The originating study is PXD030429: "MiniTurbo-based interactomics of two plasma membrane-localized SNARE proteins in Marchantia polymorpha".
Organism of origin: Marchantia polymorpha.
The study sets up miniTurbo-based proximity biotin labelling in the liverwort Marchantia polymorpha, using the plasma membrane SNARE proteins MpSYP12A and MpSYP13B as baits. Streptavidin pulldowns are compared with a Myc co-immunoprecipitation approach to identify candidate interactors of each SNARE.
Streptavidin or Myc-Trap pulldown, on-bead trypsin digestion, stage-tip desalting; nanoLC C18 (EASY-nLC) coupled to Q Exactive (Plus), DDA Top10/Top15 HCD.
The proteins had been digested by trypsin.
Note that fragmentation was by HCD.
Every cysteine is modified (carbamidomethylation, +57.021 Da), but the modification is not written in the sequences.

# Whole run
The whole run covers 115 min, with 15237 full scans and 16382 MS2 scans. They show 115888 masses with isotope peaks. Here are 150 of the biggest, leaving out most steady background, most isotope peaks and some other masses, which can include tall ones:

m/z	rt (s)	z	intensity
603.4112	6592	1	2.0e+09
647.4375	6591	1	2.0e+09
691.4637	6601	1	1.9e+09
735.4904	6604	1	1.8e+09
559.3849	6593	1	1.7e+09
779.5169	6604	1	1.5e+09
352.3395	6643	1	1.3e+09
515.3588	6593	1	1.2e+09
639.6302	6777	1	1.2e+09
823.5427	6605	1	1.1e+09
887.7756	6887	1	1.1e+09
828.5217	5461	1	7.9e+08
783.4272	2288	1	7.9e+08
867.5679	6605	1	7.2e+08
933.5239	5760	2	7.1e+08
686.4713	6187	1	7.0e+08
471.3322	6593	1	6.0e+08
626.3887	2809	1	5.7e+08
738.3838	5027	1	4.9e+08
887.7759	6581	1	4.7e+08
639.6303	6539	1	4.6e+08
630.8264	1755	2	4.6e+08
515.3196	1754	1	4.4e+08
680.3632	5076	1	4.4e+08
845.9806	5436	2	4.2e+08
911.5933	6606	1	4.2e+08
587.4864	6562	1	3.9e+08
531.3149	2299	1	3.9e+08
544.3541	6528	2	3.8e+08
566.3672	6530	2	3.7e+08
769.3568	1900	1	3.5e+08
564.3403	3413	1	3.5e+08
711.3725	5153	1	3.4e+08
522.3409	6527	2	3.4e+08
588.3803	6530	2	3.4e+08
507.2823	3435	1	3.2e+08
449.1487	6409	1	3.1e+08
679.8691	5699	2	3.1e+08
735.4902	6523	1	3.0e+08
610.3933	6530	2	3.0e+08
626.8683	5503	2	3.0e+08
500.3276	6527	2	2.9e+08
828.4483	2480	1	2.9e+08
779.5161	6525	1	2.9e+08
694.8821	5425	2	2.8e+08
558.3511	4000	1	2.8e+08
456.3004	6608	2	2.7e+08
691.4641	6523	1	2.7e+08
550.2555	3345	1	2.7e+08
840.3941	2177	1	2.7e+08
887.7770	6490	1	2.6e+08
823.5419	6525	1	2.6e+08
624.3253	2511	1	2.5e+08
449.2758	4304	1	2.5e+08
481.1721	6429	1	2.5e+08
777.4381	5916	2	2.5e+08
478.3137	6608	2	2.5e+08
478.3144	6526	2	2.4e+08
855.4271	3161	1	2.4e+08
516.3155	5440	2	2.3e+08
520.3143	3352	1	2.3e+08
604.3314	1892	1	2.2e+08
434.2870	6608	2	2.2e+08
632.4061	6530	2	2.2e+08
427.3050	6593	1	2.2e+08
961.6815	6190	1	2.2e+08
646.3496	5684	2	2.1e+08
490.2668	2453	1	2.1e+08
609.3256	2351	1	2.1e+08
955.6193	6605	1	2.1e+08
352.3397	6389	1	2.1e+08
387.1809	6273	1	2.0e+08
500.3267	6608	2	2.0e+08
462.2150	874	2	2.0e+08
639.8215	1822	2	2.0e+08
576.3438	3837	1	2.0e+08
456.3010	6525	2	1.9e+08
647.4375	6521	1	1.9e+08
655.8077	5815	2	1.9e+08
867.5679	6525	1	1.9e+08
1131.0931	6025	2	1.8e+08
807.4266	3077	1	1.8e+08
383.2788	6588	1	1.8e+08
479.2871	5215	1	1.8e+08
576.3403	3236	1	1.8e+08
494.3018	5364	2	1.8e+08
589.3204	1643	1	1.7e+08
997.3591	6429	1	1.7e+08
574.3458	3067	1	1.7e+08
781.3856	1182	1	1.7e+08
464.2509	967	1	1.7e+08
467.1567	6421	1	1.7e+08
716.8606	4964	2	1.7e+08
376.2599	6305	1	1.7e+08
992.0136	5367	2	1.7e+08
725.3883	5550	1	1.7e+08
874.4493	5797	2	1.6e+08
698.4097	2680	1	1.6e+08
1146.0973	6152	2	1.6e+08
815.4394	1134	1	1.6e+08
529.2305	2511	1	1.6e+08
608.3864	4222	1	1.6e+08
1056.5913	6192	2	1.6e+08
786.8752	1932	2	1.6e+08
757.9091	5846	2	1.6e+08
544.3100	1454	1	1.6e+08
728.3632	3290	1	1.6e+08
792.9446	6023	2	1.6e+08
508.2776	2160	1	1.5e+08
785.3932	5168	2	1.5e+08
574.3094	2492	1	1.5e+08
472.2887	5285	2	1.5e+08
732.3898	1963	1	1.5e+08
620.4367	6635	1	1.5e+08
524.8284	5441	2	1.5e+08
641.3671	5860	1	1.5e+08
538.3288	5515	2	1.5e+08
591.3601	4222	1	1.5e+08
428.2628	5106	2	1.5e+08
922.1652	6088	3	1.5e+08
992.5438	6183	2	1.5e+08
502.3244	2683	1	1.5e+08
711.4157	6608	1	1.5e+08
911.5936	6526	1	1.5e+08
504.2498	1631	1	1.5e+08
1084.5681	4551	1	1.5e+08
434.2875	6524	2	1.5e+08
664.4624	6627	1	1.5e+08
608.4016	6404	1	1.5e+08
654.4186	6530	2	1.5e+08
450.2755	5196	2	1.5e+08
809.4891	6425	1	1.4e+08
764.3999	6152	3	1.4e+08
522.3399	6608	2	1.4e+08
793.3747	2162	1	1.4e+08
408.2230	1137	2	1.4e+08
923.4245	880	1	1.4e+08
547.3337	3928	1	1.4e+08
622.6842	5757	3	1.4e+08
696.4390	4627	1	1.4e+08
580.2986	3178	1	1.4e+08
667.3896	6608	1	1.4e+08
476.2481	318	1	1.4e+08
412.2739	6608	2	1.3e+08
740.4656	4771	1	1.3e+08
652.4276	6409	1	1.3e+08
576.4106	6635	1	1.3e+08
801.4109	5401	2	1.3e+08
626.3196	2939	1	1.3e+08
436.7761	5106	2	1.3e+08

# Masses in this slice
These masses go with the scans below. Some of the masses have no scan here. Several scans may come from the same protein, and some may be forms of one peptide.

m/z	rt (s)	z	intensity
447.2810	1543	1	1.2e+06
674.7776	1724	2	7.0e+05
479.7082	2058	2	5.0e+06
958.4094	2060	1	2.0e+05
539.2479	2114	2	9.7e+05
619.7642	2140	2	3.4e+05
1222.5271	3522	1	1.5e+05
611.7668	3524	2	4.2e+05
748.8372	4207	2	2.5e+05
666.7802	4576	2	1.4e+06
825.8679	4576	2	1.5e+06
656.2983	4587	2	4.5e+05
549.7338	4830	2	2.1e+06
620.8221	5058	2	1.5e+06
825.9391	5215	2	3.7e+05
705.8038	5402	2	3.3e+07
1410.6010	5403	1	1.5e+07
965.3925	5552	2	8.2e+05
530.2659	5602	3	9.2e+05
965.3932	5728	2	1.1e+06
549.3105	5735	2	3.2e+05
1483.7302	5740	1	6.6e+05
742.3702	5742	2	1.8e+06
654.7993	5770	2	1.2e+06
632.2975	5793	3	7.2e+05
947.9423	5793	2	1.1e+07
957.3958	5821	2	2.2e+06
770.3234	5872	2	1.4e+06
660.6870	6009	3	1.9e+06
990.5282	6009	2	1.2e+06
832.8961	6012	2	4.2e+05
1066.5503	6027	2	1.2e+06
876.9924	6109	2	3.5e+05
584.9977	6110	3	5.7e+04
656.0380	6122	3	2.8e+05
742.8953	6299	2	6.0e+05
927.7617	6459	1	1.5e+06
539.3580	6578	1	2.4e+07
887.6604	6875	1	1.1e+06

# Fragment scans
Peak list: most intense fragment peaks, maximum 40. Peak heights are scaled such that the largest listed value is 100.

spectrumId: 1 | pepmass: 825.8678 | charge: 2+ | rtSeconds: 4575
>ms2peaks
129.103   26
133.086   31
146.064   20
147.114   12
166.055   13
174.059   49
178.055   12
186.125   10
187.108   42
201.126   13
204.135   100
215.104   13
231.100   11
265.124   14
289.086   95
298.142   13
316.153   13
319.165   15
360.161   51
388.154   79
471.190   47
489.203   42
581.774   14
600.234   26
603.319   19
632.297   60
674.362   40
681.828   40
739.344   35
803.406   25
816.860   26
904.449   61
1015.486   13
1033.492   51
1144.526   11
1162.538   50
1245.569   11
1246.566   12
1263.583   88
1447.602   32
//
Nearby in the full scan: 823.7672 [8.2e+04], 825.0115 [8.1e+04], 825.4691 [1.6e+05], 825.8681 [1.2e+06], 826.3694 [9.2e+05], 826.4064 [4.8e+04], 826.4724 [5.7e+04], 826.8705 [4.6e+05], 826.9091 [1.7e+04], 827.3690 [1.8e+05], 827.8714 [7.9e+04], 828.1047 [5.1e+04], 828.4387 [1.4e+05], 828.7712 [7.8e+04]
Candidate: [Acetyl]-MDVTEETEARQDGK
Reliability: 99%
Could also be: none
Annotated peaks: 129.103 y1-18, 146.064 a1, 147.114 y1, 174.059 b1, 186.125 y2-18, 187.108 y2-17, 201.126 VT internal, 204.135 y2, 215.104 DV internal, 231.100 TE internal, 289.086 b2, 298.142 DVT-18 internal, 316.153 DVT internal, 319.165 y3, 360.161 a3, 388.154 b3, 471.190 b4-18, 489.203 b4, 581.774 y10^2, 600.234 b5-18, 603.319 y5, 632.297 y11^2, 674.362 y6, 681.828 y12^2, 739.344 y13^2, 803.406 y7, 816.860 parent-18^2, 904.449 y8, 1015.486 y9-18, 1033.492 y9, 1144.526 y10-18, 1162.538 y10, 1245.569 y11-18, 1246.566 y11-17, 1263.583 y11, 1447.602 b12

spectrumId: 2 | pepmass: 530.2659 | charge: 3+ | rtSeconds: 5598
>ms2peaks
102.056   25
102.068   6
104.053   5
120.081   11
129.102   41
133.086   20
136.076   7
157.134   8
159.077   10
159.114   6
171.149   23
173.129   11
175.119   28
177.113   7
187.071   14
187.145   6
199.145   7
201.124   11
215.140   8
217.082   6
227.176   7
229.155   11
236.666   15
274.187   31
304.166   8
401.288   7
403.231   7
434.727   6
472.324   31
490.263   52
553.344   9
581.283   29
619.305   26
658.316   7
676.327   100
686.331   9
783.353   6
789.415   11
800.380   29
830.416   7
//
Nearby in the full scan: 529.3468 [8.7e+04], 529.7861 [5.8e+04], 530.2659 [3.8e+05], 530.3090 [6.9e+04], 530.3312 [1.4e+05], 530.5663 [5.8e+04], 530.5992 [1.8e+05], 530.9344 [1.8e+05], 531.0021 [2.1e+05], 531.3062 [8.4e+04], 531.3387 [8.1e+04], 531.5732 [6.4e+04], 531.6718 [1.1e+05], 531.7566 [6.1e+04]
Candidate: IKDAEENLGESEVR
Reliability: 98%
Could also be: none
Annotated peaks: 102.056 E immonium, 159.077 DA-28 internal, 175.119 y1, 187.071 DA internal, 217.082 ES internal, 274.187 y2, 403.231 y3, 490.263 y4, 619.305 y5, 676.327 y6, 686.331 b6, 783.353 b7-17, 789.415 y7, 800.380 b7

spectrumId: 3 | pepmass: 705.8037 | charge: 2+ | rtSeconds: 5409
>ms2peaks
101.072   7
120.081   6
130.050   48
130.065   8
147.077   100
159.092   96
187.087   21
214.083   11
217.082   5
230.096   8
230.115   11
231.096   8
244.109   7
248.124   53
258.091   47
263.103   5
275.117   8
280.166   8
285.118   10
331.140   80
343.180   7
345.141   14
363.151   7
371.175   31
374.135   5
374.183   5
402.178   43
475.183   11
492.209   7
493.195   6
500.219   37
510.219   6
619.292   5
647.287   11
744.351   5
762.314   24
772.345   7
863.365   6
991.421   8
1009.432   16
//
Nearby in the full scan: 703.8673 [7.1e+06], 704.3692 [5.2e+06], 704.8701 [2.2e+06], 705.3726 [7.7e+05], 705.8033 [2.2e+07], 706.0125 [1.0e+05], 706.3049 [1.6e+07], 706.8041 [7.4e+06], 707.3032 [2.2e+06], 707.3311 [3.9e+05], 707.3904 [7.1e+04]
Candidate: SGWAPCIEFDTQ
Reliability: 99%
Could also be: none
Annotated peaks: 101.072 Q immonium, 120.081 F immonium, 130.050 y1-17, 147.077 y1, 159.092 W immonium, 217.082 DT internal, 230.096 PC-28 internal, 230.115 y2-18, 231.096 y2-17, 244.109 GW internal, 248.124 y2, 258.091 PC internal, 263.103 FD internal, 331.140 b3, 345.141 y3-18, 363.151 y3, 371.175 PCI internal, 374.183 a4, 402.178 b4, 492.209 y4-18, 493.195 y4-17, 500.219 PCIE internal, 510.219 y4, 647.287 PCIEF internal, 744.351 a7, 762.314 PCIEFD internal, 772.345 b7, 991.421 y8-18, 1009.432 y8

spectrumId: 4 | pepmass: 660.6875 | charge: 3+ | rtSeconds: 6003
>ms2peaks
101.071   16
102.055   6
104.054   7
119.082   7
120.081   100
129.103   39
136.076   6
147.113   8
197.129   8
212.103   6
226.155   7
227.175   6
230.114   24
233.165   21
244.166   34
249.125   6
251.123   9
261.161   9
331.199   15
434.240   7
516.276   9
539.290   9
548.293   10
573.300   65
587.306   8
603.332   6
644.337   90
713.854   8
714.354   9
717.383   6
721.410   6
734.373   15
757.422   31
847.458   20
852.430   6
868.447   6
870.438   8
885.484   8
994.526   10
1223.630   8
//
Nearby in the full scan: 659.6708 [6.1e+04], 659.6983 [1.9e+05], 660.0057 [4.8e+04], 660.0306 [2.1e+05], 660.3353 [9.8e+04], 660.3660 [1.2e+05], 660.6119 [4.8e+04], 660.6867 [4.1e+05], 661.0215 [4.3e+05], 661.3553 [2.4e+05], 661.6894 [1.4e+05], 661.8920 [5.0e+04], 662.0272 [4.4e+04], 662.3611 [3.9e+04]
Candidate: FLKESELFTQLAGGQSPK
Reliability: 99%
Could also be: none
Annotated peaks: 101.071 Q immonium, 102.055 E immonium, 120.081 F immonium, 129.103 y1-18, 147.113 y1, 212.103 TQ-18 internal, 226.155 y2-18, 230.114 TQ internal, 233.165 a2, 244.166 y2, 249.125 FT internal, 261.161 b2, 331.199 y3, 434.240 y9-18^2, 516.276 y5, 539.290 b9-18^2, 548.293 b9^2, 573.300 y6, 644.337 y7, 734.373 b6, 757.422 y8, 847.458 b7, 868.447 y9-17, 885.484 y9, 994.526 b8, 1223.630 b10

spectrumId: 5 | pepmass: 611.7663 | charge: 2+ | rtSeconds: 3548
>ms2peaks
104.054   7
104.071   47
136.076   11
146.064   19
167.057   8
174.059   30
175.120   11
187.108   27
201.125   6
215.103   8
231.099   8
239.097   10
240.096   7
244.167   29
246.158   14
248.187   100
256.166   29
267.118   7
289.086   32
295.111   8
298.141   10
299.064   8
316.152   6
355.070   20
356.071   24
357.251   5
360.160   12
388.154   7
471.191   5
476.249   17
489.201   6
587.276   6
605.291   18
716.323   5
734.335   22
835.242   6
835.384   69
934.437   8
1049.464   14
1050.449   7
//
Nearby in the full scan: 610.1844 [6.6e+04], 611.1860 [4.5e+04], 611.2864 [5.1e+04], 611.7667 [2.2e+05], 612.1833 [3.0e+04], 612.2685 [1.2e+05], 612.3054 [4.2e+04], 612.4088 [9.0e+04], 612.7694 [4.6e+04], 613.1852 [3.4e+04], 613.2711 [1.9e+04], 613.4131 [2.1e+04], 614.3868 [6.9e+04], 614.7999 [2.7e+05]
Relative to scan 1, this peptide measures about 428.20 Da lighter. Recurring here: scan 1's b1, b2, b3 and b4. Shifted by that mass: scan 1's y5 to 175.120 (y1 here), y6 to 246.158 (y2 here), y8 to 476.249 (y4 here), y9 to 605.291 (y5 here), y10 to 734.335 (y6 here).
Candidate: [Acetyl]-MDVTEETEAR
Reliability: 99%
Could also be: none
Annotated peaks: 104.054 M immonium, 146.064 a1, 174.059 b1, 175.120 y1, 187.108 DV-28 internal, 201.125 VT internal, 215.103 DV internal, 231.099 TE internal, 246.158 y2, 289.086 b2, 298.141 DVT-18 internal, 316.152 DVT internal, 360.160 a3, 388.154 b3, 471.191 b4-18, 476.249 y4, 489.201 b4, 587.276 y5-18, 605.291 y5, 716.323 y6-18, 734.335 y6, 835.384 y7

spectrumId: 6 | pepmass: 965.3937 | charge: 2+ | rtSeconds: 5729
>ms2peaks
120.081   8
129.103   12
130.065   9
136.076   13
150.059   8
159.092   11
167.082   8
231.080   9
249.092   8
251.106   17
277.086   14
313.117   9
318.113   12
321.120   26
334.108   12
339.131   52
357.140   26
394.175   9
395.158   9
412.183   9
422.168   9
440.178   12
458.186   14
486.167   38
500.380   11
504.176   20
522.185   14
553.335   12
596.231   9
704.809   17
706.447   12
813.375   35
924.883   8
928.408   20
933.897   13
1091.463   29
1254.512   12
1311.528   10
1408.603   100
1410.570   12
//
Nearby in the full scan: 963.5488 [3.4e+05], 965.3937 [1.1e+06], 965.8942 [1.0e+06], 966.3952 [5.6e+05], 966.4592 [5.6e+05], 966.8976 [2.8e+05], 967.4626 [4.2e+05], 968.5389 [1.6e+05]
Candidate: EGSTM[Oxidation]PGYYDGRYWTM
Reliability: 99%
Could also be: none
Annotated peaks: 136.076 Y immonium, 150.059 y1, 159.092 W immonium, 231.080 TM[Oxidation]-18 internal, 249.092 TM[Oxidation] internal, 251.106 y2, 357.140 b4-18, 458.186 b5-64, 504.176 b5-18, 522.185 b5, 704.809 y11^2, 813.375 y6, 928.408 y7, 1091.463 y8, 1254.512 y9, 1311.528 y10, 1408.603 y11

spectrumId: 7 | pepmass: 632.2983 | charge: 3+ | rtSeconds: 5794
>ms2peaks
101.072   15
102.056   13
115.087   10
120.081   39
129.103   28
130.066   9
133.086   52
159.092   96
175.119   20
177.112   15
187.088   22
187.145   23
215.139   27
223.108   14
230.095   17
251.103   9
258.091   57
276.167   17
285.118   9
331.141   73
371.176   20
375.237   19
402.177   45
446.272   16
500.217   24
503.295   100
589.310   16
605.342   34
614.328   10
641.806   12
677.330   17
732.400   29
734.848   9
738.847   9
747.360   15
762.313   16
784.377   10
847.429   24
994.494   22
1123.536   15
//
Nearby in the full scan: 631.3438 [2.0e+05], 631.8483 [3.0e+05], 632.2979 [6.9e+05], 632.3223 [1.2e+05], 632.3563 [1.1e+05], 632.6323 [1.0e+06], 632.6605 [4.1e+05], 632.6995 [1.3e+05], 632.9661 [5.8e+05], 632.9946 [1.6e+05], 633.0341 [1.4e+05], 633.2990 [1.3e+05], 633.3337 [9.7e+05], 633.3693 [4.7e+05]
Relative to scan 3, this peptide measures about 484.28 Da heavier. The peaks in common include that scan's b3 and b4. Moved by the same mass: scan 3's y2 to 732.400 (y7 here), y3 to 847.429 (y8 here), y4 to 994.494 (y9 here).
Candidate: SGWAPCIEFDTQGAVTR
Reliability: 99%
Could also be: none
Annotated peaks: 101.072 Q immonium, 102.056 E immonium, 120.081 F immonium, 159.092 W immonium, 175.119 y1, 230.095 PC-28 internal, 258.091 PC internal, 276.167 y2, 331.141 b3, 371.176 PCI internal, 375.237 y3, 402.177 b4, 446.272 y4, 500.217 PCIE internal, 503.295 y5, 614.328 y6-17, 732.400 y7, 738.847 y13-17^2, 747.360 y13^2, 762.313 PCIEFD internal, 847.429 y8, 994.494 y9, 1123.536 y10

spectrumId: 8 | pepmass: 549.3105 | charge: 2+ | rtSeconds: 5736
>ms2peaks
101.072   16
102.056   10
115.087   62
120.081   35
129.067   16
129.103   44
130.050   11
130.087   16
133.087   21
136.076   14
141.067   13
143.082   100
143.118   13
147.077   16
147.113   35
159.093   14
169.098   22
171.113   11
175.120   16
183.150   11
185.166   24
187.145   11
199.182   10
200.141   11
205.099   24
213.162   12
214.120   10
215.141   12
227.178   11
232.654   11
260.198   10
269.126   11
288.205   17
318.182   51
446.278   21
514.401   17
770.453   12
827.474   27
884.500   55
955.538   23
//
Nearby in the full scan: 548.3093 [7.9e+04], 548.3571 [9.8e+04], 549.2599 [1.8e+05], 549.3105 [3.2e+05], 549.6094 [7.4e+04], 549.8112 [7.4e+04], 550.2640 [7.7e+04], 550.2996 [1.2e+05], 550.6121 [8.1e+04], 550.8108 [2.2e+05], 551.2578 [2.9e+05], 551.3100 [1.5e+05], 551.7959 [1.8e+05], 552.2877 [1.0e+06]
Candidate: AAAGGGGPIWLK
Reliability: 99%
Could also be: none
Annotated peaks: 101.072 AG-28 internal, 115.087 a2, 129.067 AG internal, 129.103 y1-18, 130.087 y1-17, 143.082 b2, 147.113 y1, 159.093 W immonium, 214.120 b3, 260.198 y2, 269.126 GGGP internal, 446.278 y3, 770.453 y7, 827.474 y8, 884.500 y9, 955.538 y10

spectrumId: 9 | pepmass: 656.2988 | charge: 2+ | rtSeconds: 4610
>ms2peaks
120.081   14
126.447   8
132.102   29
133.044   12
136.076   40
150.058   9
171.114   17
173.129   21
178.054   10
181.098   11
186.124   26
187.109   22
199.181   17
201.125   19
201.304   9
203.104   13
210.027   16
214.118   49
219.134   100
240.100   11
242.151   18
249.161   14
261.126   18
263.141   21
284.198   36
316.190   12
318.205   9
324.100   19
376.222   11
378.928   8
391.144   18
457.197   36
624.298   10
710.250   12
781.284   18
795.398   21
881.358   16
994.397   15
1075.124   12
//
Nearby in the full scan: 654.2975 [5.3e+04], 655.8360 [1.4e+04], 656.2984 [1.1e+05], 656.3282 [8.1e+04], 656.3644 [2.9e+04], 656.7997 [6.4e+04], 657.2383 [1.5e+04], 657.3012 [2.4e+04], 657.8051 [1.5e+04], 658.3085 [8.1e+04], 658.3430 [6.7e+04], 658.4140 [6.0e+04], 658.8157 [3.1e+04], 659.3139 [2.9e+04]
Candidate: YCEQEAVNVSL
Reliability: 99%
Could also be: none
Annotated peaks: 132.102 y1, 133.044 C(cam) immonium, 136.076 Y immonium, 201.125 y2-18, 219.134 y2, 318.205 y3, 324.100 b2, 710.250 b5, 781.284 b6, 994.397 b8

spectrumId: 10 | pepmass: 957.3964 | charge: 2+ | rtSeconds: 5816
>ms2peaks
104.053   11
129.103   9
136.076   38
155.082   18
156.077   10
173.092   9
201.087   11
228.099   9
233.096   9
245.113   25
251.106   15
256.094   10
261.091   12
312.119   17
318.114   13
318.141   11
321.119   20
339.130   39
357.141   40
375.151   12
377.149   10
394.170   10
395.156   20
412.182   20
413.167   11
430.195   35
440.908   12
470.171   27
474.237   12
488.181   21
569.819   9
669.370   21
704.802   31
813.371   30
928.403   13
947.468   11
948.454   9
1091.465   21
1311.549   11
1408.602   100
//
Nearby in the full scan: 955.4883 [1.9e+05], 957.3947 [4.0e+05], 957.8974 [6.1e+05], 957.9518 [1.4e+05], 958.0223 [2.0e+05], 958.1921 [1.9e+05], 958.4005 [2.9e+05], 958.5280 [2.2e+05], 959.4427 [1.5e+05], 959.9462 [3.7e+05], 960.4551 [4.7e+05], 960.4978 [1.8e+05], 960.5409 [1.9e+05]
Compared with scan 6, this peptide measures about 15.99 Da lighter. Recurring here: scan 6's y2, y6, y7, y8, y10, y11 and y11^2.
Candidate: EGSTMPGYYDGRYWTM
Reliability: 90%
Could also be: none
Annotated peaks: 104.053 M immonium, 136.076 Y immonium, 155.082 PG internal, 233.096 y2-18, 251.106 y2, 256.094 b3-18, 357.141 b4-18, 375.151 b4, 377.149 GSTM internal, 488.181 b5-18, 704.802 y11^2, 813.371 y6, 928.403 y7, 1091.465 y8, 1311.549 y10, 1408.602 y11

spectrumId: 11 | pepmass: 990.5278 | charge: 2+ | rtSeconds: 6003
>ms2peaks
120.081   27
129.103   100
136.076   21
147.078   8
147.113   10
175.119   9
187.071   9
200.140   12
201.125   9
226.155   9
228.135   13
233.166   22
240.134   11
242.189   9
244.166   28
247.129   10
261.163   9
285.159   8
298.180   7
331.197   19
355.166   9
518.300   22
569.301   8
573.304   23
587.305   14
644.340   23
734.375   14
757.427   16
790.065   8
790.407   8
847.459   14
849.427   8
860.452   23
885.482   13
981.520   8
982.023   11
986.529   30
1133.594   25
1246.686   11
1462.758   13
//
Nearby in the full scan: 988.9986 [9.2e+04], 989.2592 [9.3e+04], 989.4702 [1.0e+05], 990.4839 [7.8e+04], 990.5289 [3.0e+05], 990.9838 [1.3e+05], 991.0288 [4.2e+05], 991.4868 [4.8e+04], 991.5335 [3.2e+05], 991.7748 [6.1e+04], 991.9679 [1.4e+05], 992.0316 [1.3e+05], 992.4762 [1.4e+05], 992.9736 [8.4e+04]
The same neutral mass as scan 4, at another charge and at about the same time. Shared peaks include that scan's b7, y1, y2, y3, y6, y7, y8 and y9.
Candidate: FLKESELFTQLAGGQSPK
Reliability: 99%
Could also be: none
Annotated peaks: 120.081 F immonium, 129.103 y1-18, 147.113 y1, 226.155 y2-18, 233.166 a2, 242.189 LK internal, 244.166 y2, 261.163 b2, 331.197 y3, 518.300 b4, 573.304 y6, 644.340 y7, 734.375 b6, 757.427 y8, 847.459 b7, 860.452 y16^2, 885.482 y9, 981.520 parent-18^2, 982.023 parent-17^2, 986.529 y10, 1133.594 y11, 1246.686 y12, 1462.758 y14

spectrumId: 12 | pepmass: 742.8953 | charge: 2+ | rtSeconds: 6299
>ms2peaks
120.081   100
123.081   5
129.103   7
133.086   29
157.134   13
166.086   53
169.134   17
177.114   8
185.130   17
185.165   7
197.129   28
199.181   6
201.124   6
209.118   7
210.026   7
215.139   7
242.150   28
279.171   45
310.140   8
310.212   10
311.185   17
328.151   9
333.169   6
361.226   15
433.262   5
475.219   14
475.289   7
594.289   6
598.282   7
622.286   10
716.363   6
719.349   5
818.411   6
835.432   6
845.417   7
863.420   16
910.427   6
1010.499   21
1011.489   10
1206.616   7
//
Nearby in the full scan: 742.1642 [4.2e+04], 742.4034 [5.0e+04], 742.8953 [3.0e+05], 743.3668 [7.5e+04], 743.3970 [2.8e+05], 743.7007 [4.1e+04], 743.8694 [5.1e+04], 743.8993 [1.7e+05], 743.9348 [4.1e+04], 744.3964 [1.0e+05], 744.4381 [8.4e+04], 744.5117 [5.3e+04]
Candidate: ALGFPTEFFPVLF
Reliability: 99%
Could also be: none
Annotated peaks: 120.081 F immonium, 157.134 a2, 166.086 y1, 169.134 PV-28 internal, 185.130 b2, 197.129 PV internal, 242.150 b3, 279.171 y2, 310.140 PTE-18 internal, 310.212 PVL internal, 328.151 PTE internal, 475.219 FPTE internal, 475.289 y4, 622.286 PTEFF internal, 716.363 b7, 845.417 b8-18, 1010.499 b9, 1206.616 b11

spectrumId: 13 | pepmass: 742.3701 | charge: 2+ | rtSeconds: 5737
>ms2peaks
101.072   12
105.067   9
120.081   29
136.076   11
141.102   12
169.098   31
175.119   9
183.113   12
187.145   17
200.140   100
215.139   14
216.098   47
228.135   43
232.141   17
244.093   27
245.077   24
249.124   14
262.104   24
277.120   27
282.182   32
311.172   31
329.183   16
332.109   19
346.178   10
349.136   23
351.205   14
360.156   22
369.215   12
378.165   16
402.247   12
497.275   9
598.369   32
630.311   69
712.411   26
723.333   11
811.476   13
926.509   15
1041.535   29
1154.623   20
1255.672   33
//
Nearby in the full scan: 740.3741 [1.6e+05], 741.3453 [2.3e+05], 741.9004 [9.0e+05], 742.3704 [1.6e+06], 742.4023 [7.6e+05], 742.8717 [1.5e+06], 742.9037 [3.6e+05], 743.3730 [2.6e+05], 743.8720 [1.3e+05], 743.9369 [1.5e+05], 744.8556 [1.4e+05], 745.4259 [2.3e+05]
Candidate: FETLSYLPALSQD
Reliability: 90%
Could also be: none
Annotated peaks: 101.072 Q immonium, 120.081 F immonium, 136.076 Y immonium, 244.093 y2-18, 245.077 y2-17, 249.124 a2, 262.104 y2, 277.120 b2, 282.182 LPA internal, 311.172 LSQ-18 internal, 329.183 LSQ internal, 332.109 y3-17, 349.136 y3, 360.156 b3-18, 369.215 PALS internal, 378.165 b3, 497.275 PALSQ internal, 630.311 y6, 723.333 b6-18

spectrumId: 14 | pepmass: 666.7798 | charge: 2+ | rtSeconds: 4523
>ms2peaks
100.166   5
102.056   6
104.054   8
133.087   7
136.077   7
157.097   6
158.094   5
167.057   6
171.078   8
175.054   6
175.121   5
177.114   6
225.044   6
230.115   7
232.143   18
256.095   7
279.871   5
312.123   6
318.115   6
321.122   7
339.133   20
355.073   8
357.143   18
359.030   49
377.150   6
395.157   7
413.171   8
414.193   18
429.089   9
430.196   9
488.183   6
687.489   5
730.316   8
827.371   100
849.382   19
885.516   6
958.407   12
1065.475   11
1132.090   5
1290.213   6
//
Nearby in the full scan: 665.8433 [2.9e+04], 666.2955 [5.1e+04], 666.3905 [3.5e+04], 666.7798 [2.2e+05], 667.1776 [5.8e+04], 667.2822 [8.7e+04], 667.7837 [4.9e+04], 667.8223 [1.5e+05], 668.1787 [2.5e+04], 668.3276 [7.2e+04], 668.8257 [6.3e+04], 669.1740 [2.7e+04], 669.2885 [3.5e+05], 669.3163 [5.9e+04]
Compared with scan 10, this peptide measures about 581.23 Da lighter. Moved by the same mass, divided by the ion's charge: scan 10's y6 to 232.143 (y2 here), y10 to 730.316 (y6 here), y11 to 827.371 (y7 here), y11^2 to 414.193 (y7^2 here).
Candidate: EGSTMPGYYDGR
Reliability: 90%
Could also be: none
Annotated peaks: 102.056 a1, 104.054 M immonium, 136.077 Y immonium, 158.094 y1-17, 175.121 y1, 232.143 y2, 256.095 b3-18, 357.143 b4-18, 377.150 GSTM internal, 414.193 y7^2, 488.183 b5-18, 730.316 y6, 827.371 y7, 958.407 y8

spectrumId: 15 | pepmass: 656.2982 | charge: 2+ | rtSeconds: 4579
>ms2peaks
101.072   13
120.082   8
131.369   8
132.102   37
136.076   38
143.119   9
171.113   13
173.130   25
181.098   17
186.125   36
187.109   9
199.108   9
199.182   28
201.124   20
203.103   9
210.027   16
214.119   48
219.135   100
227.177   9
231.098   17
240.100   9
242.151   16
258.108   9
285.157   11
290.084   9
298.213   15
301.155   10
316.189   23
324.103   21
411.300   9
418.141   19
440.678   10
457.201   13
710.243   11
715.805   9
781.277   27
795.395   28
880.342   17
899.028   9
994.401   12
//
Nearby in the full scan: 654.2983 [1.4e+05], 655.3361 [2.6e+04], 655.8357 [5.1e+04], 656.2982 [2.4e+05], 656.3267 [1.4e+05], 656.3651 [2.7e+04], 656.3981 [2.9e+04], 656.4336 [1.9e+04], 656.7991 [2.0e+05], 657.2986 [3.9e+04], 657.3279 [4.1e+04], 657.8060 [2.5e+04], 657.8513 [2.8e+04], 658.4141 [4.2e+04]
Same precursor as scan 9. The peaks in common include that scan's b2, b5, b6, b8, y1 and y2.
Candidate: YCEQEAVNVSL
Reliability: 99%
Could also be: none
Annotated peaks: 101.072 Q immonium, 132.102 y1, 136.076 Y immonium, 201.124 y2-18, 219.135 y2, 285.157 AVN internal, 324.103 b2, 418.141 CEQ internal, 710.243 b5, 781.277 b6, 880.342 b7, 994.401 b8

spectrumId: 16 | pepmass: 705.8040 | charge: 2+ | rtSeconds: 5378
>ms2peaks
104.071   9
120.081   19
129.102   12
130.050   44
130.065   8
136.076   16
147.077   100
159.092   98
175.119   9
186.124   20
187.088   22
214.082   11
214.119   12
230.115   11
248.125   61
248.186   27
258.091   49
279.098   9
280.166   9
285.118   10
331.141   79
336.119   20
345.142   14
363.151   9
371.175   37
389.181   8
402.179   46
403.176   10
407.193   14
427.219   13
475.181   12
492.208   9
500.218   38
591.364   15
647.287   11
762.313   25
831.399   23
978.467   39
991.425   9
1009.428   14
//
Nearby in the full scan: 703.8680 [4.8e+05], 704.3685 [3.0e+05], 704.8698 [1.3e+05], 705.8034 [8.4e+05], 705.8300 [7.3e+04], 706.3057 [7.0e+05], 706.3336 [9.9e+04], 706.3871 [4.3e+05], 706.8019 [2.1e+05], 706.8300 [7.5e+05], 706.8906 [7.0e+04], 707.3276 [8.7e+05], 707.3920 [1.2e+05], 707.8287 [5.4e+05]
Same precursor as scan 3. The peaks in common include scan 3's b3, b4, y1, y2, y3 and y8.
Candidate: SGWAPCIEFDTQ
Reliability: 90%
Could also be: none
Annotated peaks: 120.081 F immonium, 130.050 y1-17, 147.077 y1, 159.092 W immonium, 230.115 y2-18, 248.125 y2, 258.091 PC internal, 331.141 b3, 345.142 y3-18, 363.151 y3, 371.175 PCI internal, 402.179 b4, 492.208 y4-18, 500.218 PCIE internal, 647.287 PCIEF internal, 762.313 PCIEFD internal, 991.425 y8-18, 1009.428 y8

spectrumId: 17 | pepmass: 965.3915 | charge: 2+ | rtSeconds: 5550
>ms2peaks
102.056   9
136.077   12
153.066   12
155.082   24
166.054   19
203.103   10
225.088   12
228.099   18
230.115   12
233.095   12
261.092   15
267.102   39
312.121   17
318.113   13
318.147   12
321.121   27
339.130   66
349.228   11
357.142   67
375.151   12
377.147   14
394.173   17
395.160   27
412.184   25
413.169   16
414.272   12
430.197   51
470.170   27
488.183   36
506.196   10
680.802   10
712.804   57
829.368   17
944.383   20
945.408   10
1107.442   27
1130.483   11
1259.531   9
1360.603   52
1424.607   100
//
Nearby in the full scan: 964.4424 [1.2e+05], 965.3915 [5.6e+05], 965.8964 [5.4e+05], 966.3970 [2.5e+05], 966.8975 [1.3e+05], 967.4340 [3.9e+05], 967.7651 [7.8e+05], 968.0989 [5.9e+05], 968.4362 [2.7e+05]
Relative to scan 10, the neutral mass is about 15.99 Da heavier. Shared peaks include that scan's b4. Shifted by that mass: scan 10's y2 to 267.102, y6 to 829.368, y7 to 944.383, y8 to 1107.442, y11 to 1424.607.
Candidate: EGSTMPGYYDGRYWTM[Oxidation]
Reliability: 90%
Could also be: none
Annotated peaks: 102.056 a1, 136.077 Y immonium, 155.082 PG internal, 166.054 y1, 203.103 y2-64, 233.095 TM internal, 267.102 y2, 318.147 PGY internal, 357.142 b4-18, 375.151 b4, 488.183 b5-18, 506.196 b5, 680.802 y11-64^2, 712.804 y11^2, 829.368 y6, 944.383 y7, 1107.442 y8, 1360.603 y11-64, 1424.607 y11

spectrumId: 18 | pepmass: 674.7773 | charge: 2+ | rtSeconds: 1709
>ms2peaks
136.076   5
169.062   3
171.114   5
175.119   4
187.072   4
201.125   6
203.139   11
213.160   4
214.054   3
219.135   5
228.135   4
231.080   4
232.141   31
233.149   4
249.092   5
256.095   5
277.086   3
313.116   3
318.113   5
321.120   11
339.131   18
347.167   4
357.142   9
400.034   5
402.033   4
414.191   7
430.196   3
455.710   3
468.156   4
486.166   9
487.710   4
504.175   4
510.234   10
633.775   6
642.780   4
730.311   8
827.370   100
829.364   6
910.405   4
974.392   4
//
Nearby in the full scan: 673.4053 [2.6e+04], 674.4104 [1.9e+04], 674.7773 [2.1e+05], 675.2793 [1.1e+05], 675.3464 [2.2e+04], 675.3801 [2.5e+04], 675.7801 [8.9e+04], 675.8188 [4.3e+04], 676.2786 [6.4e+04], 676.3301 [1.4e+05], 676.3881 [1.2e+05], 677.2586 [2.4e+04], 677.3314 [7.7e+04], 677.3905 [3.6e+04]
Against scan 14, the neutral mass is about 15.99 Da heavier. Shared peaks include scan 14's y1, y2, y6, y7 and y7^2. Shifted by that mass: scan 14's y8 to 974.392.
Candidate: EGSTM[Oxidation]PGYYDGR
Reliability: 99%
Could also be: none
Annotated peaks: 136.076 Y immonium, 169.062 b2-18, 175.119 y1, 187.072 b2, 231.080 TM[Oxidation]-18 internal, 232.141 y2, 249.092 TM[Oxidation] internal, 256.095 b3-18, 347.167 y3, 357.142 b4-18, 414.191 y7^2, 455.710 y8-64^2, 487.710 y8^2, 504.175 b5-18, 510.234 y4, 642.780 parent-64^2, 730.311 y6, 827.370 y7, 910.405 y8-64, 974.392 y8

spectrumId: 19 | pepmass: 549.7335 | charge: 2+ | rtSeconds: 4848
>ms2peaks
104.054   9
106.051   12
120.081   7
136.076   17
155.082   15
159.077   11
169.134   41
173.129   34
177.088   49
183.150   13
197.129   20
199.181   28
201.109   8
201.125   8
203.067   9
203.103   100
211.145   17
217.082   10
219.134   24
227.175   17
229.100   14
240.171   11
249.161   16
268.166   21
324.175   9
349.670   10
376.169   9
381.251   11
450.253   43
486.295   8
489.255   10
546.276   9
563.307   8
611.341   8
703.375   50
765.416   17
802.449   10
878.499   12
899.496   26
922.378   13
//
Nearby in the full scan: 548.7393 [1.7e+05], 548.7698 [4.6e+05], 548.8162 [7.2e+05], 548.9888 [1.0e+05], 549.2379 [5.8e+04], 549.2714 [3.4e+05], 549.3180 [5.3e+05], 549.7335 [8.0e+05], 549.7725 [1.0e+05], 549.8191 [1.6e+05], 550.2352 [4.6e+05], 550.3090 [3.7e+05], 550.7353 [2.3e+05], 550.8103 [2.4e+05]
Candidate: LPMFGCTDSA
Reliability: 80%
Could also be: none
Annotated peaks: 104.054 M immonium, 120.081 F immonium, 159.077 y2-18, 177.088 y2, 183.150 a2, 211.145 b2, 324.175 b3-18, 489.255 b4, 546.276 b5, 922.378 b8

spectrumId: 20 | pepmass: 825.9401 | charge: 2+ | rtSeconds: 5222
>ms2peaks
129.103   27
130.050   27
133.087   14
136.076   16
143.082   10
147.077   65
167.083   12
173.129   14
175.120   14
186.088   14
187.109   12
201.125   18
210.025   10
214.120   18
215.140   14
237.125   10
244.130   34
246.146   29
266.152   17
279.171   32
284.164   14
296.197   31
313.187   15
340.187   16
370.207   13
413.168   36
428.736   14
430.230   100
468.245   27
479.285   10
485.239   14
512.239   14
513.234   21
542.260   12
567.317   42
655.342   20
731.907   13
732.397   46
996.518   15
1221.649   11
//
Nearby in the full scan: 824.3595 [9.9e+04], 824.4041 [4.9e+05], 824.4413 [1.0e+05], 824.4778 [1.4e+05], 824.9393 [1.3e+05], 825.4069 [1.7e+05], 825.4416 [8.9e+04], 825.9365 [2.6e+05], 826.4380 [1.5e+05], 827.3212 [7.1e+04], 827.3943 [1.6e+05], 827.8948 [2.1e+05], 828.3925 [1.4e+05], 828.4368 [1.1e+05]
Candidate: GDLGAQIPLEQVPSVQ
Reliability: 85%
Could also be: none
Annotated peaks: 130.050 y1-17, 147.077 y1, 246.146 y2, 266.152 VPS-18 internal, 284.164 VPS internal, 313.187 AQI internal, 340.187 PLE internal, 370.207 LGAQ internal, 430.230 y4, 468.245 PLEQ internal, 542.260 b6, 567.317 PLEQV internal, 655.342 b7, 1221.649 b12

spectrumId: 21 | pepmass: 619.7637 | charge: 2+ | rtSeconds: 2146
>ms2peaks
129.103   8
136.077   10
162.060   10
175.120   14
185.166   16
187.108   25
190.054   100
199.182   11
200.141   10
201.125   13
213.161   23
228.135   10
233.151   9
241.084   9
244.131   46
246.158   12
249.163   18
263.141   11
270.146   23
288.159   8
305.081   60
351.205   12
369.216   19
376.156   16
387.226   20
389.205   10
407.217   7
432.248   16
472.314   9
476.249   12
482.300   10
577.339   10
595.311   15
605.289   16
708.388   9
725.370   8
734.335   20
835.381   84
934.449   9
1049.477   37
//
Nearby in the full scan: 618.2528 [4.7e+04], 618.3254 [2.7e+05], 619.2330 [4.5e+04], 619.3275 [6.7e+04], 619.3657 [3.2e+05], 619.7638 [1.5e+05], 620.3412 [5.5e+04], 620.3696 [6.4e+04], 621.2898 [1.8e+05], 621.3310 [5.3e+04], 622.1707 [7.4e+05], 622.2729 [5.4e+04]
Relative to scan 5, the neutral mass is about 15.99 Da heavier. Recurring here: scan 5's y1, y2, y4, y5, y6 and y7. Shifted by that mass: scan 5's b1 to 190.054, b2 to 305.081.
Candidate: [Acetyl]-M[Oxidation]DVTEETEAR
Reliability: 99%
Could also be: none
Annotated peaks: 162.060 a1, 175.120 y1, 190.054 b1, 201.125 VT internal, 241.084 b2-64, 246.158 y2, 305.081 b2, 376.156 a3, 476.249 y4, 605.289 y5, 734.335 y6, 835.381 y7, 934.449 y8, 1049.477 y9

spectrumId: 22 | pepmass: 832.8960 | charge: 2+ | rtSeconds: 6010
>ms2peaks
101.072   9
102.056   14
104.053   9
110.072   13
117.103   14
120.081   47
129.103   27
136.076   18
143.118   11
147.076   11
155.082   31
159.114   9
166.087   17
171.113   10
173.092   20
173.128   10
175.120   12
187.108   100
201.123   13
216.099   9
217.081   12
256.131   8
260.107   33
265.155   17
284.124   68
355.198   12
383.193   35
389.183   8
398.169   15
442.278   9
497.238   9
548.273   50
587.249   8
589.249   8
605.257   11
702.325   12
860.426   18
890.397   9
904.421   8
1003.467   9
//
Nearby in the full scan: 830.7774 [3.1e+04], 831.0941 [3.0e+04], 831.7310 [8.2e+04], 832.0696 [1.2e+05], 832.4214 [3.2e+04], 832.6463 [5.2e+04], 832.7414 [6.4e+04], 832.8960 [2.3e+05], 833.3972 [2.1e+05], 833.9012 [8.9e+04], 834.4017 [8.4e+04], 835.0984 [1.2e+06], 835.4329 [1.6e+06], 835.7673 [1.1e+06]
Candidate: VCPTMLMGLNPGEVF
Reliability: 99%
Could also be: none
Annotated peaks: 102.056 E immonium, 104.053 M immonium, 120.081 F immonium, 166.087 y1, 260.107 b2, 265.155 y2, 284.124 PGE internal, 383.193 PGEV internal, 398.169 NPGE internal, 548.273 y5, 589.249 b5, 702.325 b6, 890.397 b8

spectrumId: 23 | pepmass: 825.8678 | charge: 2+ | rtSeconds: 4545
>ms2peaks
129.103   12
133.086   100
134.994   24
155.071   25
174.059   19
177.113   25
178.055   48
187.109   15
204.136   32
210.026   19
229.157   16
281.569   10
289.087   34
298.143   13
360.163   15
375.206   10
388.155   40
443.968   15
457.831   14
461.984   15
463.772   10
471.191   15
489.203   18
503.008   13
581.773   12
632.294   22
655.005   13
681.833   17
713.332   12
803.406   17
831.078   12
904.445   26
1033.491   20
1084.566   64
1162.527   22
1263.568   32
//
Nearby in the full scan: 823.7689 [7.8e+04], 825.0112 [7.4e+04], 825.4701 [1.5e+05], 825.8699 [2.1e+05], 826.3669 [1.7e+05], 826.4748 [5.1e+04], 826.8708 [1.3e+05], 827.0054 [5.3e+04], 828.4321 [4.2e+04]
Same precursor as scan 1. Recurring here: that scan's y7, y8, y9, y10, y10^2, y11, y11^2 and y12^2.
Candidate: [Acetyl]-MDVTEETEARQDGK
Reliability: 99%
Could also be: none
Annotated peaks: 129.103 y1-18, 174.059 b1, 187.109 y2-17, 204.136 y2, 289.087 b2, 360.163 a3, 388.155 b3, 471.191 b4-18, 489.203 b4, 581.773 y10^2, 632.294 y11^2, 681.833 y12^2, 803.406 y7, 904.445 y8, 1033.491 y9, 1162.527 y10, 1263.568 y11

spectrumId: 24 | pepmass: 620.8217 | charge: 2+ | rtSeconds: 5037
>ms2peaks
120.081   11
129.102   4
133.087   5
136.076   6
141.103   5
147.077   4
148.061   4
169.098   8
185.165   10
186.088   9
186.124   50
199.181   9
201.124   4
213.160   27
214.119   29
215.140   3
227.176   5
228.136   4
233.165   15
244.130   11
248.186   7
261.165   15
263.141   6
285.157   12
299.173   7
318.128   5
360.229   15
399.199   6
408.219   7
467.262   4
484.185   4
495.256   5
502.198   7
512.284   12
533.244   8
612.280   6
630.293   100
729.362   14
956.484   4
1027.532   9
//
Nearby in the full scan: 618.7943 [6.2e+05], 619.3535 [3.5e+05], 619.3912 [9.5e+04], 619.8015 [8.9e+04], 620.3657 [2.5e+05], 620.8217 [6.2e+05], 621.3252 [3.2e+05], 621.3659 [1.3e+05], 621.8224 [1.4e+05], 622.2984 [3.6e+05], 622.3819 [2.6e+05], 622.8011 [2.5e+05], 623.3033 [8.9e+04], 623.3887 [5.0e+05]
Candidate: NVANLVPPCEK
Reliability: 99%
Could also be: none
Annotated peaks: 129.102 y1-18, 185.165 LV-28 internal, 186.088 AN internal, 186.124 a2, 213.160 LV internal, 214.119 b2, 228.136 NL internal, 285.157 b3, 299.173 ANL internal, 399.199 b4, 484.185 PPCE internal, 495.256 b5-17, 512.284 b5, 533.244 y4, 612.280 y5-18, 630.293 y5, 729.362 y6, 956.484 y8, 1027.532 y9

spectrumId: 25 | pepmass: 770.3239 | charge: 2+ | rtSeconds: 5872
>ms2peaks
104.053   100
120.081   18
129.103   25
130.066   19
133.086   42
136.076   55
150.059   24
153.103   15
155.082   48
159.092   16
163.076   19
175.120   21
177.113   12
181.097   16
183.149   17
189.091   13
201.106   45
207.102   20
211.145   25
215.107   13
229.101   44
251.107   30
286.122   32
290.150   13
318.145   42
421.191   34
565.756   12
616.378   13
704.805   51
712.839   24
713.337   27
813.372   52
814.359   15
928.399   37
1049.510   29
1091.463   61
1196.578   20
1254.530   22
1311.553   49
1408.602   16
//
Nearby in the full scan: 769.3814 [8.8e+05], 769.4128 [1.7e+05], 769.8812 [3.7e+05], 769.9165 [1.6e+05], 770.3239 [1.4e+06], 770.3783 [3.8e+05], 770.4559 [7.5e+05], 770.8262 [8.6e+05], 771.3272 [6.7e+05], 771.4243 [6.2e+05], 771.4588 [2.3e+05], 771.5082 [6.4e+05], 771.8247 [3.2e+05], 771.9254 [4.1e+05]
Compared with scan 10, the neutral mass is about 374.14 Da lighter. Recurring here: scan 10's y2, y6, y7, y8, y10, y11 and y11^2.
Candidate: MPGYYDGRYWTM
Reliability: 99%
Could also be: none
Annotated peaks: 104.053 M immonium, 136.076 Y immonium, 150.059 y1, 155.082 PG internal, 159.092 W immonium, 201.106 a2, 229.101 b2, 251.107 y2, 286.122 b3, 318.145 PGY internal, 704.805 y11^2, 813.372 y6, 928.399 y7, 1091.463 y8, 1254.530 y9, 1311.553 y10, 1408.602 y11

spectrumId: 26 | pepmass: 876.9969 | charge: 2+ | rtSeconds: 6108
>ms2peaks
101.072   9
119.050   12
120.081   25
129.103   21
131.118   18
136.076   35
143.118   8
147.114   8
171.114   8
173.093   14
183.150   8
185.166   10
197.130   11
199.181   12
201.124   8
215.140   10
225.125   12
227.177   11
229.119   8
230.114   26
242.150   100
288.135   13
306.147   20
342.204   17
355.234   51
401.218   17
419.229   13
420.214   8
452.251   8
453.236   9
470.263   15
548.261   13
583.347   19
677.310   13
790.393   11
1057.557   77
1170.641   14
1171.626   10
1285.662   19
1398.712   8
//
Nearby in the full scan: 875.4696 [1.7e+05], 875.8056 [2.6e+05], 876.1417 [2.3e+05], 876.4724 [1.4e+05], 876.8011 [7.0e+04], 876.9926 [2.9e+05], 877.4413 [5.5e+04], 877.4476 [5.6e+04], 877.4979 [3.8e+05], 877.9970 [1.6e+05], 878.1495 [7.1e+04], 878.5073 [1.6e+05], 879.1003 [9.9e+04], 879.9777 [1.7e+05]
Candidate: IQLLDLPGIIEGASEGK
Reliability: 90%
Could also be: none
Annotated peaks: 101.072 Q immonium, 129.103 y1-18, 143.118 GI-28 internal, 147.114 y1, 171.114 GI internal, 199.181 LL-28 internal, 201.124 LD-28 internal, 225.125 b2-17, 227.177 LL internal, 229.119 LD internal, 242.150 b2, 342.204 LLD internal, 355.234 b3, 420.214 y4, 452.251 y9^2, 470.263 QLLD internal, 548.261 y6, 583.347 b5, 677.310 y7, 790.393 y8, 1057.557 y11, 1170.641 y12, 1285.662 y13

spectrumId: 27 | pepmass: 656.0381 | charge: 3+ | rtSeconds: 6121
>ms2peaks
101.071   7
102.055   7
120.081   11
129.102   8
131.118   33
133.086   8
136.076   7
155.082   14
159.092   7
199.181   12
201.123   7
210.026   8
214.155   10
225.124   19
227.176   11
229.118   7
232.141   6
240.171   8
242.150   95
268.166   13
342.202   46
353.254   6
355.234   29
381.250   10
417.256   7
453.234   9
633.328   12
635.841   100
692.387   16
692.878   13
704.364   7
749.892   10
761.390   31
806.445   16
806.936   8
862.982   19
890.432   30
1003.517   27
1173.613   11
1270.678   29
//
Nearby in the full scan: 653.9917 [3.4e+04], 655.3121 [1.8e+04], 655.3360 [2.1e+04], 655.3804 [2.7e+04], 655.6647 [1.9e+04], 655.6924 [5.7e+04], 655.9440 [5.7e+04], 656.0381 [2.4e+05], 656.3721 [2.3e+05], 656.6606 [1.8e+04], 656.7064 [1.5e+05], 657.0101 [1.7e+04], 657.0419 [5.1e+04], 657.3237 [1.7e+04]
Relative to scan 26, the neutral mass is about 213.11 Da heavier. Recurring here: scan 26's b2 and b3. Moved by the same mass: that scan's y4 to 633.328 (y6 here), y6 to 761.390 (y8 here), y7 to 890.432 (y9 here), y8 to 1003.517 (y10 here), y11 to 1270.678 (y13 here).
Candidate: IQLLDLPGIIEGASEGKGR
Reliability: 99%
Could also be: none
Annotated peaks: 101.071 Q immonium, 102.055 E immonium, 155.082 PG internal, 199.181 LL-28 internal, 201.123 LD-28 internal, 214.155 a2, 225.124 b2-17, 227.176 LL internal, 229.118 LD internal, 232.141 y2, 242.150 b2, 268.166 LPG internal, 342.202 LLD internal, 355.234 b3, 381.250 LPGI internal, 417.256 y4, 633.328 y6, 635.841 y13^2, 692.387 y14^2, 704.364 y7, 749.892 y15^2, 761.390 y8, 806.445 y16^2, 862.982 y17^2, 890.432 y9, 1003.517 y10, 1173.613 y12, 1270.678 y13

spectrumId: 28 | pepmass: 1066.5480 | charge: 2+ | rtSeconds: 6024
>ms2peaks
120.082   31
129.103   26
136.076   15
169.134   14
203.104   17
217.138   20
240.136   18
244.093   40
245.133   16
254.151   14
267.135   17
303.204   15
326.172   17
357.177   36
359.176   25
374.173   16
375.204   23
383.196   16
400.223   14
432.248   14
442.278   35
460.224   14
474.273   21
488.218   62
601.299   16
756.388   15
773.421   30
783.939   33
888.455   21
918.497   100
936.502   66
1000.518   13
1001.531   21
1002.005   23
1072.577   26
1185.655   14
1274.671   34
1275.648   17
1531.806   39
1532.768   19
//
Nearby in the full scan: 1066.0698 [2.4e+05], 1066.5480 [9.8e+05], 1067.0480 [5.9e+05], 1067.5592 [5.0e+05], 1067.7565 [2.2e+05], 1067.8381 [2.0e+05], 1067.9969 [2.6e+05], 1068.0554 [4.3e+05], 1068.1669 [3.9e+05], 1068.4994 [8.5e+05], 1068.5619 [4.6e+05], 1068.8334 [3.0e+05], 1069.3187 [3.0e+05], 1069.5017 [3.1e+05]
Candidate: MLNEIGTVENIPEFIEGVK
Reliability: 90%
Could also be: none
Annotated peaks: 120.082 F immonium, 129.103 y1-18, 217.138 a2, 245.133 b2, 303.204 y3, 357.177 LNE internal, 359.176 b3, 374.173 PEF internal, 432.248 y4, 460.224 a4, 488.218 b4, 601.299 b5, 918.497 y8, 1274.671 y11, 1531.806 y14

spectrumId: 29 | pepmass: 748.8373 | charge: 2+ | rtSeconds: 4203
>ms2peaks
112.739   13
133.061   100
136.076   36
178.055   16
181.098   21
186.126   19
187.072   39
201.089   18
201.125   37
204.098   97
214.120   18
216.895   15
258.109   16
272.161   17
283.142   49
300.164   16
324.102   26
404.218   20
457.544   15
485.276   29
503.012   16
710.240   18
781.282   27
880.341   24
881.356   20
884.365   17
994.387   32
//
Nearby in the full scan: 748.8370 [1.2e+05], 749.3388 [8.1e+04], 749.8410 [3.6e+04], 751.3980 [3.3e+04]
Compared with scan 9, the neutral mass is about 185.08 Da heavier. Recurring here: that scan's b2, b5, b6 and b8. Shifted by that mass: that scan's y2 to 404.218 (y4 here).
Candidate: YCEQEAVNVSLAN
Reliability: 99%
Could also be: none
Annotated peaks: 133.061 y1, 136.076 Y immonium, 187.072 y2-17, 201.125 SL internal, 204.098 y2, 214.120 VN internal, 258.109 EQ internal, 272.161 SLA internal, 324.102 b2, 404.218 y4, 485.276 y5-18, 710.240 b5, 781.282 b6, 880.341 b7, 994.387 b8

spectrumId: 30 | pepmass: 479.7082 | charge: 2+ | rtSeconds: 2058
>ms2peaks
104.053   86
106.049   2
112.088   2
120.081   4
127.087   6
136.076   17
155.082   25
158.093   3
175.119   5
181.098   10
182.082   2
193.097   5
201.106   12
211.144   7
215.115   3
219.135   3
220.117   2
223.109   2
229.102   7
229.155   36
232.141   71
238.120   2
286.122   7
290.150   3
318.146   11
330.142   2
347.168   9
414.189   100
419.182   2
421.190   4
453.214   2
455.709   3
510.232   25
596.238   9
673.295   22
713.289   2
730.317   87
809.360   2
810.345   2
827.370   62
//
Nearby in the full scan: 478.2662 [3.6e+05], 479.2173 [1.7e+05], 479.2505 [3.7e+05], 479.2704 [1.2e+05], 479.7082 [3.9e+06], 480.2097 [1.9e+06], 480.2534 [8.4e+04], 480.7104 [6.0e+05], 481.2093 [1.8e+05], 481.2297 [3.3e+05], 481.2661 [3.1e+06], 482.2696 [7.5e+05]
Against scan 14, this peptide measures about 374.14 Da lighter. Recurring here: scan 14's y1, y2, y6, y7 and y7^2.
Candidate: MPGYYDGR
Reliability: 99%
Could also be: none
Annotated peaks: 104.053 M immonium, 112.088 R-17 immonium, 127.087 PG-28 internal, 136.076 Y immonium, 155.082 PG internal, 158.093 y1-17, 175.119 y1, 201.106 a2, 215.115 y2-17, 229.102 b2, 232.141 y2, 286.122 b3, 318.146 PGY internal, 330.142 y3-17, 347.168 y3, 414.189 y7^2, 510.232 y4, 596.238 PGYYD internal, 673.295 y5, 713.289 y6-17, 730.317 y6, 809.360 y7-18, 810.345 y7-17, 827.370 y7

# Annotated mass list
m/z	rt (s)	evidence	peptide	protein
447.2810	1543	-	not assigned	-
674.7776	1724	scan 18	EGSTM[Oxidation]PGYYDGR	Ribulose bisphosphate carboxylase small subunit domain-containing protein (A0AAF6B6U5)
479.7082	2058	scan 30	MPGYYDGR	Ribulose bisphosphate carboxylase small subunit domain-containing protein (A0AAF6B6U5)
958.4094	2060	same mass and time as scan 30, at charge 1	MPGYYDGR	Ribulose bisphosphate carboxylase small subunit domain-containing protein (A0AAF6B6U5)
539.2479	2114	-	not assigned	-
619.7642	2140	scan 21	[Acetyl]-M[Oxidation]DVTEETEAR	26S proteasome regulatory subunit RPN7 (A0A176WFP0)
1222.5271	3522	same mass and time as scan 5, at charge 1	[Acetyl]-MDVTEETEAR	26S proteasome regulatory subunit RPN7 (A0A176WFP0)
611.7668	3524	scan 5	[Acetyl]-MDVTEETEAR	26S proteasome regulatory subunit RPN7 (A0A176WFP0)
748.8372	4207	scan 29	YCEQEAVNVSLAN	carbonic anhydrase (A0A176WG83)
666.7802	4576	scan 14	EGSTMPGYYDGR	Ribulose bisphosphate carboxylase small subunit domain-containing protein (A0AAF6B6U5)
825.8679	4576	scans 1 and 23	[Acetyl]-MDVTEETEARQDGK	26S proteasome regulatory subunit RPN7 (A0A176WFP0)
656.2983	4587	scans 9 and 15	YCEQEAVNVSL	carbonic anhydrase (A0A176WG83)
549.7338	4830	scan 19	LPMFGCTDSA (uncertain)	Ribulose bisphosphate carboxylase small subunit domain-containing protein (A0AAF6B6U5), if the peptide is right
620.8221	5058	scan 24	NVANLVPPCEK	carbonic anhydrase (A0A176WG83)
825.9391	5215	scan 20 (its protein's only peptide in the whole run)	GDLGAQIPLEQVPSVQ	Pyruvate kinase (A0A176VLF3) (rests on one peptide)
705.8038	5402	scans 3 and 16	SGWAPCIEFDTQ	Ribulose bisphosphate carboxylase small subunit domain-containing protein (A0AAF6B6U5)
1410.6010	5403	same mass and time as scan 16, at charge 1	SGWAPCIEFDTQ	Ribulose bisphosphate carboxylase small subunit domain-containing protein (A0AAF6B6U5)
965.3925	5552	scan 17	EGSTMPGYYDGRYWTM[Oxidation]	Ribulose bisphosphate carboxylase small subunit domain-containing protein (A0AAF6B6U5)
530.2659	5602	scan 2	IKDAEENLGESEVR	26S proteasome regulatory subunit RPN7 (A0A176WFP0)
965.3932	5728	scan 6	EGSTM[Oxidation]PGYYDGRYWTM	Ribulose bisphosphate carboxylase small subunit domain-containing protein (A0AAF6B6U5)
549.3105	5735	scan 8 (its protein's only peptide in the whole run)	AAAGGGGPIWLK	Protein CHAPERONE-LIKE PROTEIN OF POR1, chloroplastic (A0A176WM43) (rests on one peptide)
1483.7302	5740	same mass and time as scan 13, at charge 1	FETLSYLPALSQD	Ribulose bisphosphate carboxylase small subunit domain-containing protein (A0AAF6B6U5)
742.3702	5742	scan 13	FETLSYLPALSQD	Ribulose bisphosphate carboxylase small subunit domain-containing protein (A0AAF6B6U5)
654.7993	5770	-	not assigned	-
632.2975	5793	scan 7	SGWAPCIEFDTQGAVTR	Ribulose bisphosphate carboxylase small subunit domain-containing protein (A0AAF6B6U5)
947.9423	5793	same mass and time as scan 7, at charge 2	SGWAPCIEFDTQGAVTR	Ribulose bisphosphate carboxylase small subunit domain-containing protein (A0AAF6B6U5)
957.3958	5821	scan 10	EGSTMPGYYDGRYWTM	Ribulose bisphosphate carboxylase small subunit domain-containing protein (A0AAF6B6U5)
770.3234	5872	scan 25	MPGYYDGRYWTM	Ribulose bisphosphate carboxylase small subunit domain-containing protein (A0AAF6B6U5)
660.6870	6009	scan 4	FLKESELFTQLAGGQSPK	carbonic anhydrase (A0A176WG83)
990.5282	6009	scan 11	FLKESELFTQLAGGQSPK	carbonic anhydrase (A0A176WG83)
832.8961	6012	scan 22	VCPTMLMGLNPGEVF	carbonic anhydrase (A0A176WG83)
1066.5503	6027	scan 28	MLNEIGTVENIPEFIEGVK	Citrate synthase (A0A176WA80)
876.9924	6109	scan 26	IQLLDLPGIIEGASEGK	OBG-type G domain-containing protein (A0A176VNV6)
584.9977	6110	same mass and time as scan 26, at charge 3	IQLLDLPGIIEGASEGK	OBG-type G domain-containing protein (A0A176VNV6)
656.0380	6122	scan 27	IQLLDLPGIIEGASEGKGR	OBG-type G domain-containing protein (A0A176VNV6)
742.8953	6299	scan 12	ALGFPTEFFPVLF	Citrate synthase (A0A176WA80)
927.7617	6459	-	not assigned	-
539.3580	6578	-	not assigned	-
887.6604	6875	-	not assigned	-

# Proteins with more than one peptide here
- Scans 1, 2, 5, 21 and 23: 3 peptides of 26S proteasome regulatory subunit RPN7 (AXG93_2018s1130, A0A176WFP0). These scans cover residues 1-14 and 90-103 of its 391 residues.
- Scans 3, 6, 7, 10, 13, 14, 16, 17, 18, 25 and 30: 7 peptides of Ribulose bisphosphate carboxylase small subunit domain-containing protein (Mp_4g06040, A0AAF6B6U5). These scans cover residues 71-83, 95-111, 116-127 and 219-234 of its 248 residues. Scan 19 may belong here too.
- Scans 4, 9, 11, 15, 22, 24 and 29: 5 peptides of carbonic anhydrase (AXG93_1865s1160, A0A176WG83). These scans cover residues 161-178, 189-203, 207-217 and 297-309 of its 354 residues.
- Scans 12 and 28: 2 peptides of Citrate synthase (AXG93_1433s1090, A0A176WA80). These scans cover residues 346-364 and 440-452 of its 528 residues.
- Scans 26 and 27: 2 peptides of OBG-type G domain-containing protein (AXG93_1024s1050, A0A176VNV6). These scans cover residues 111-129 of its 416 residues.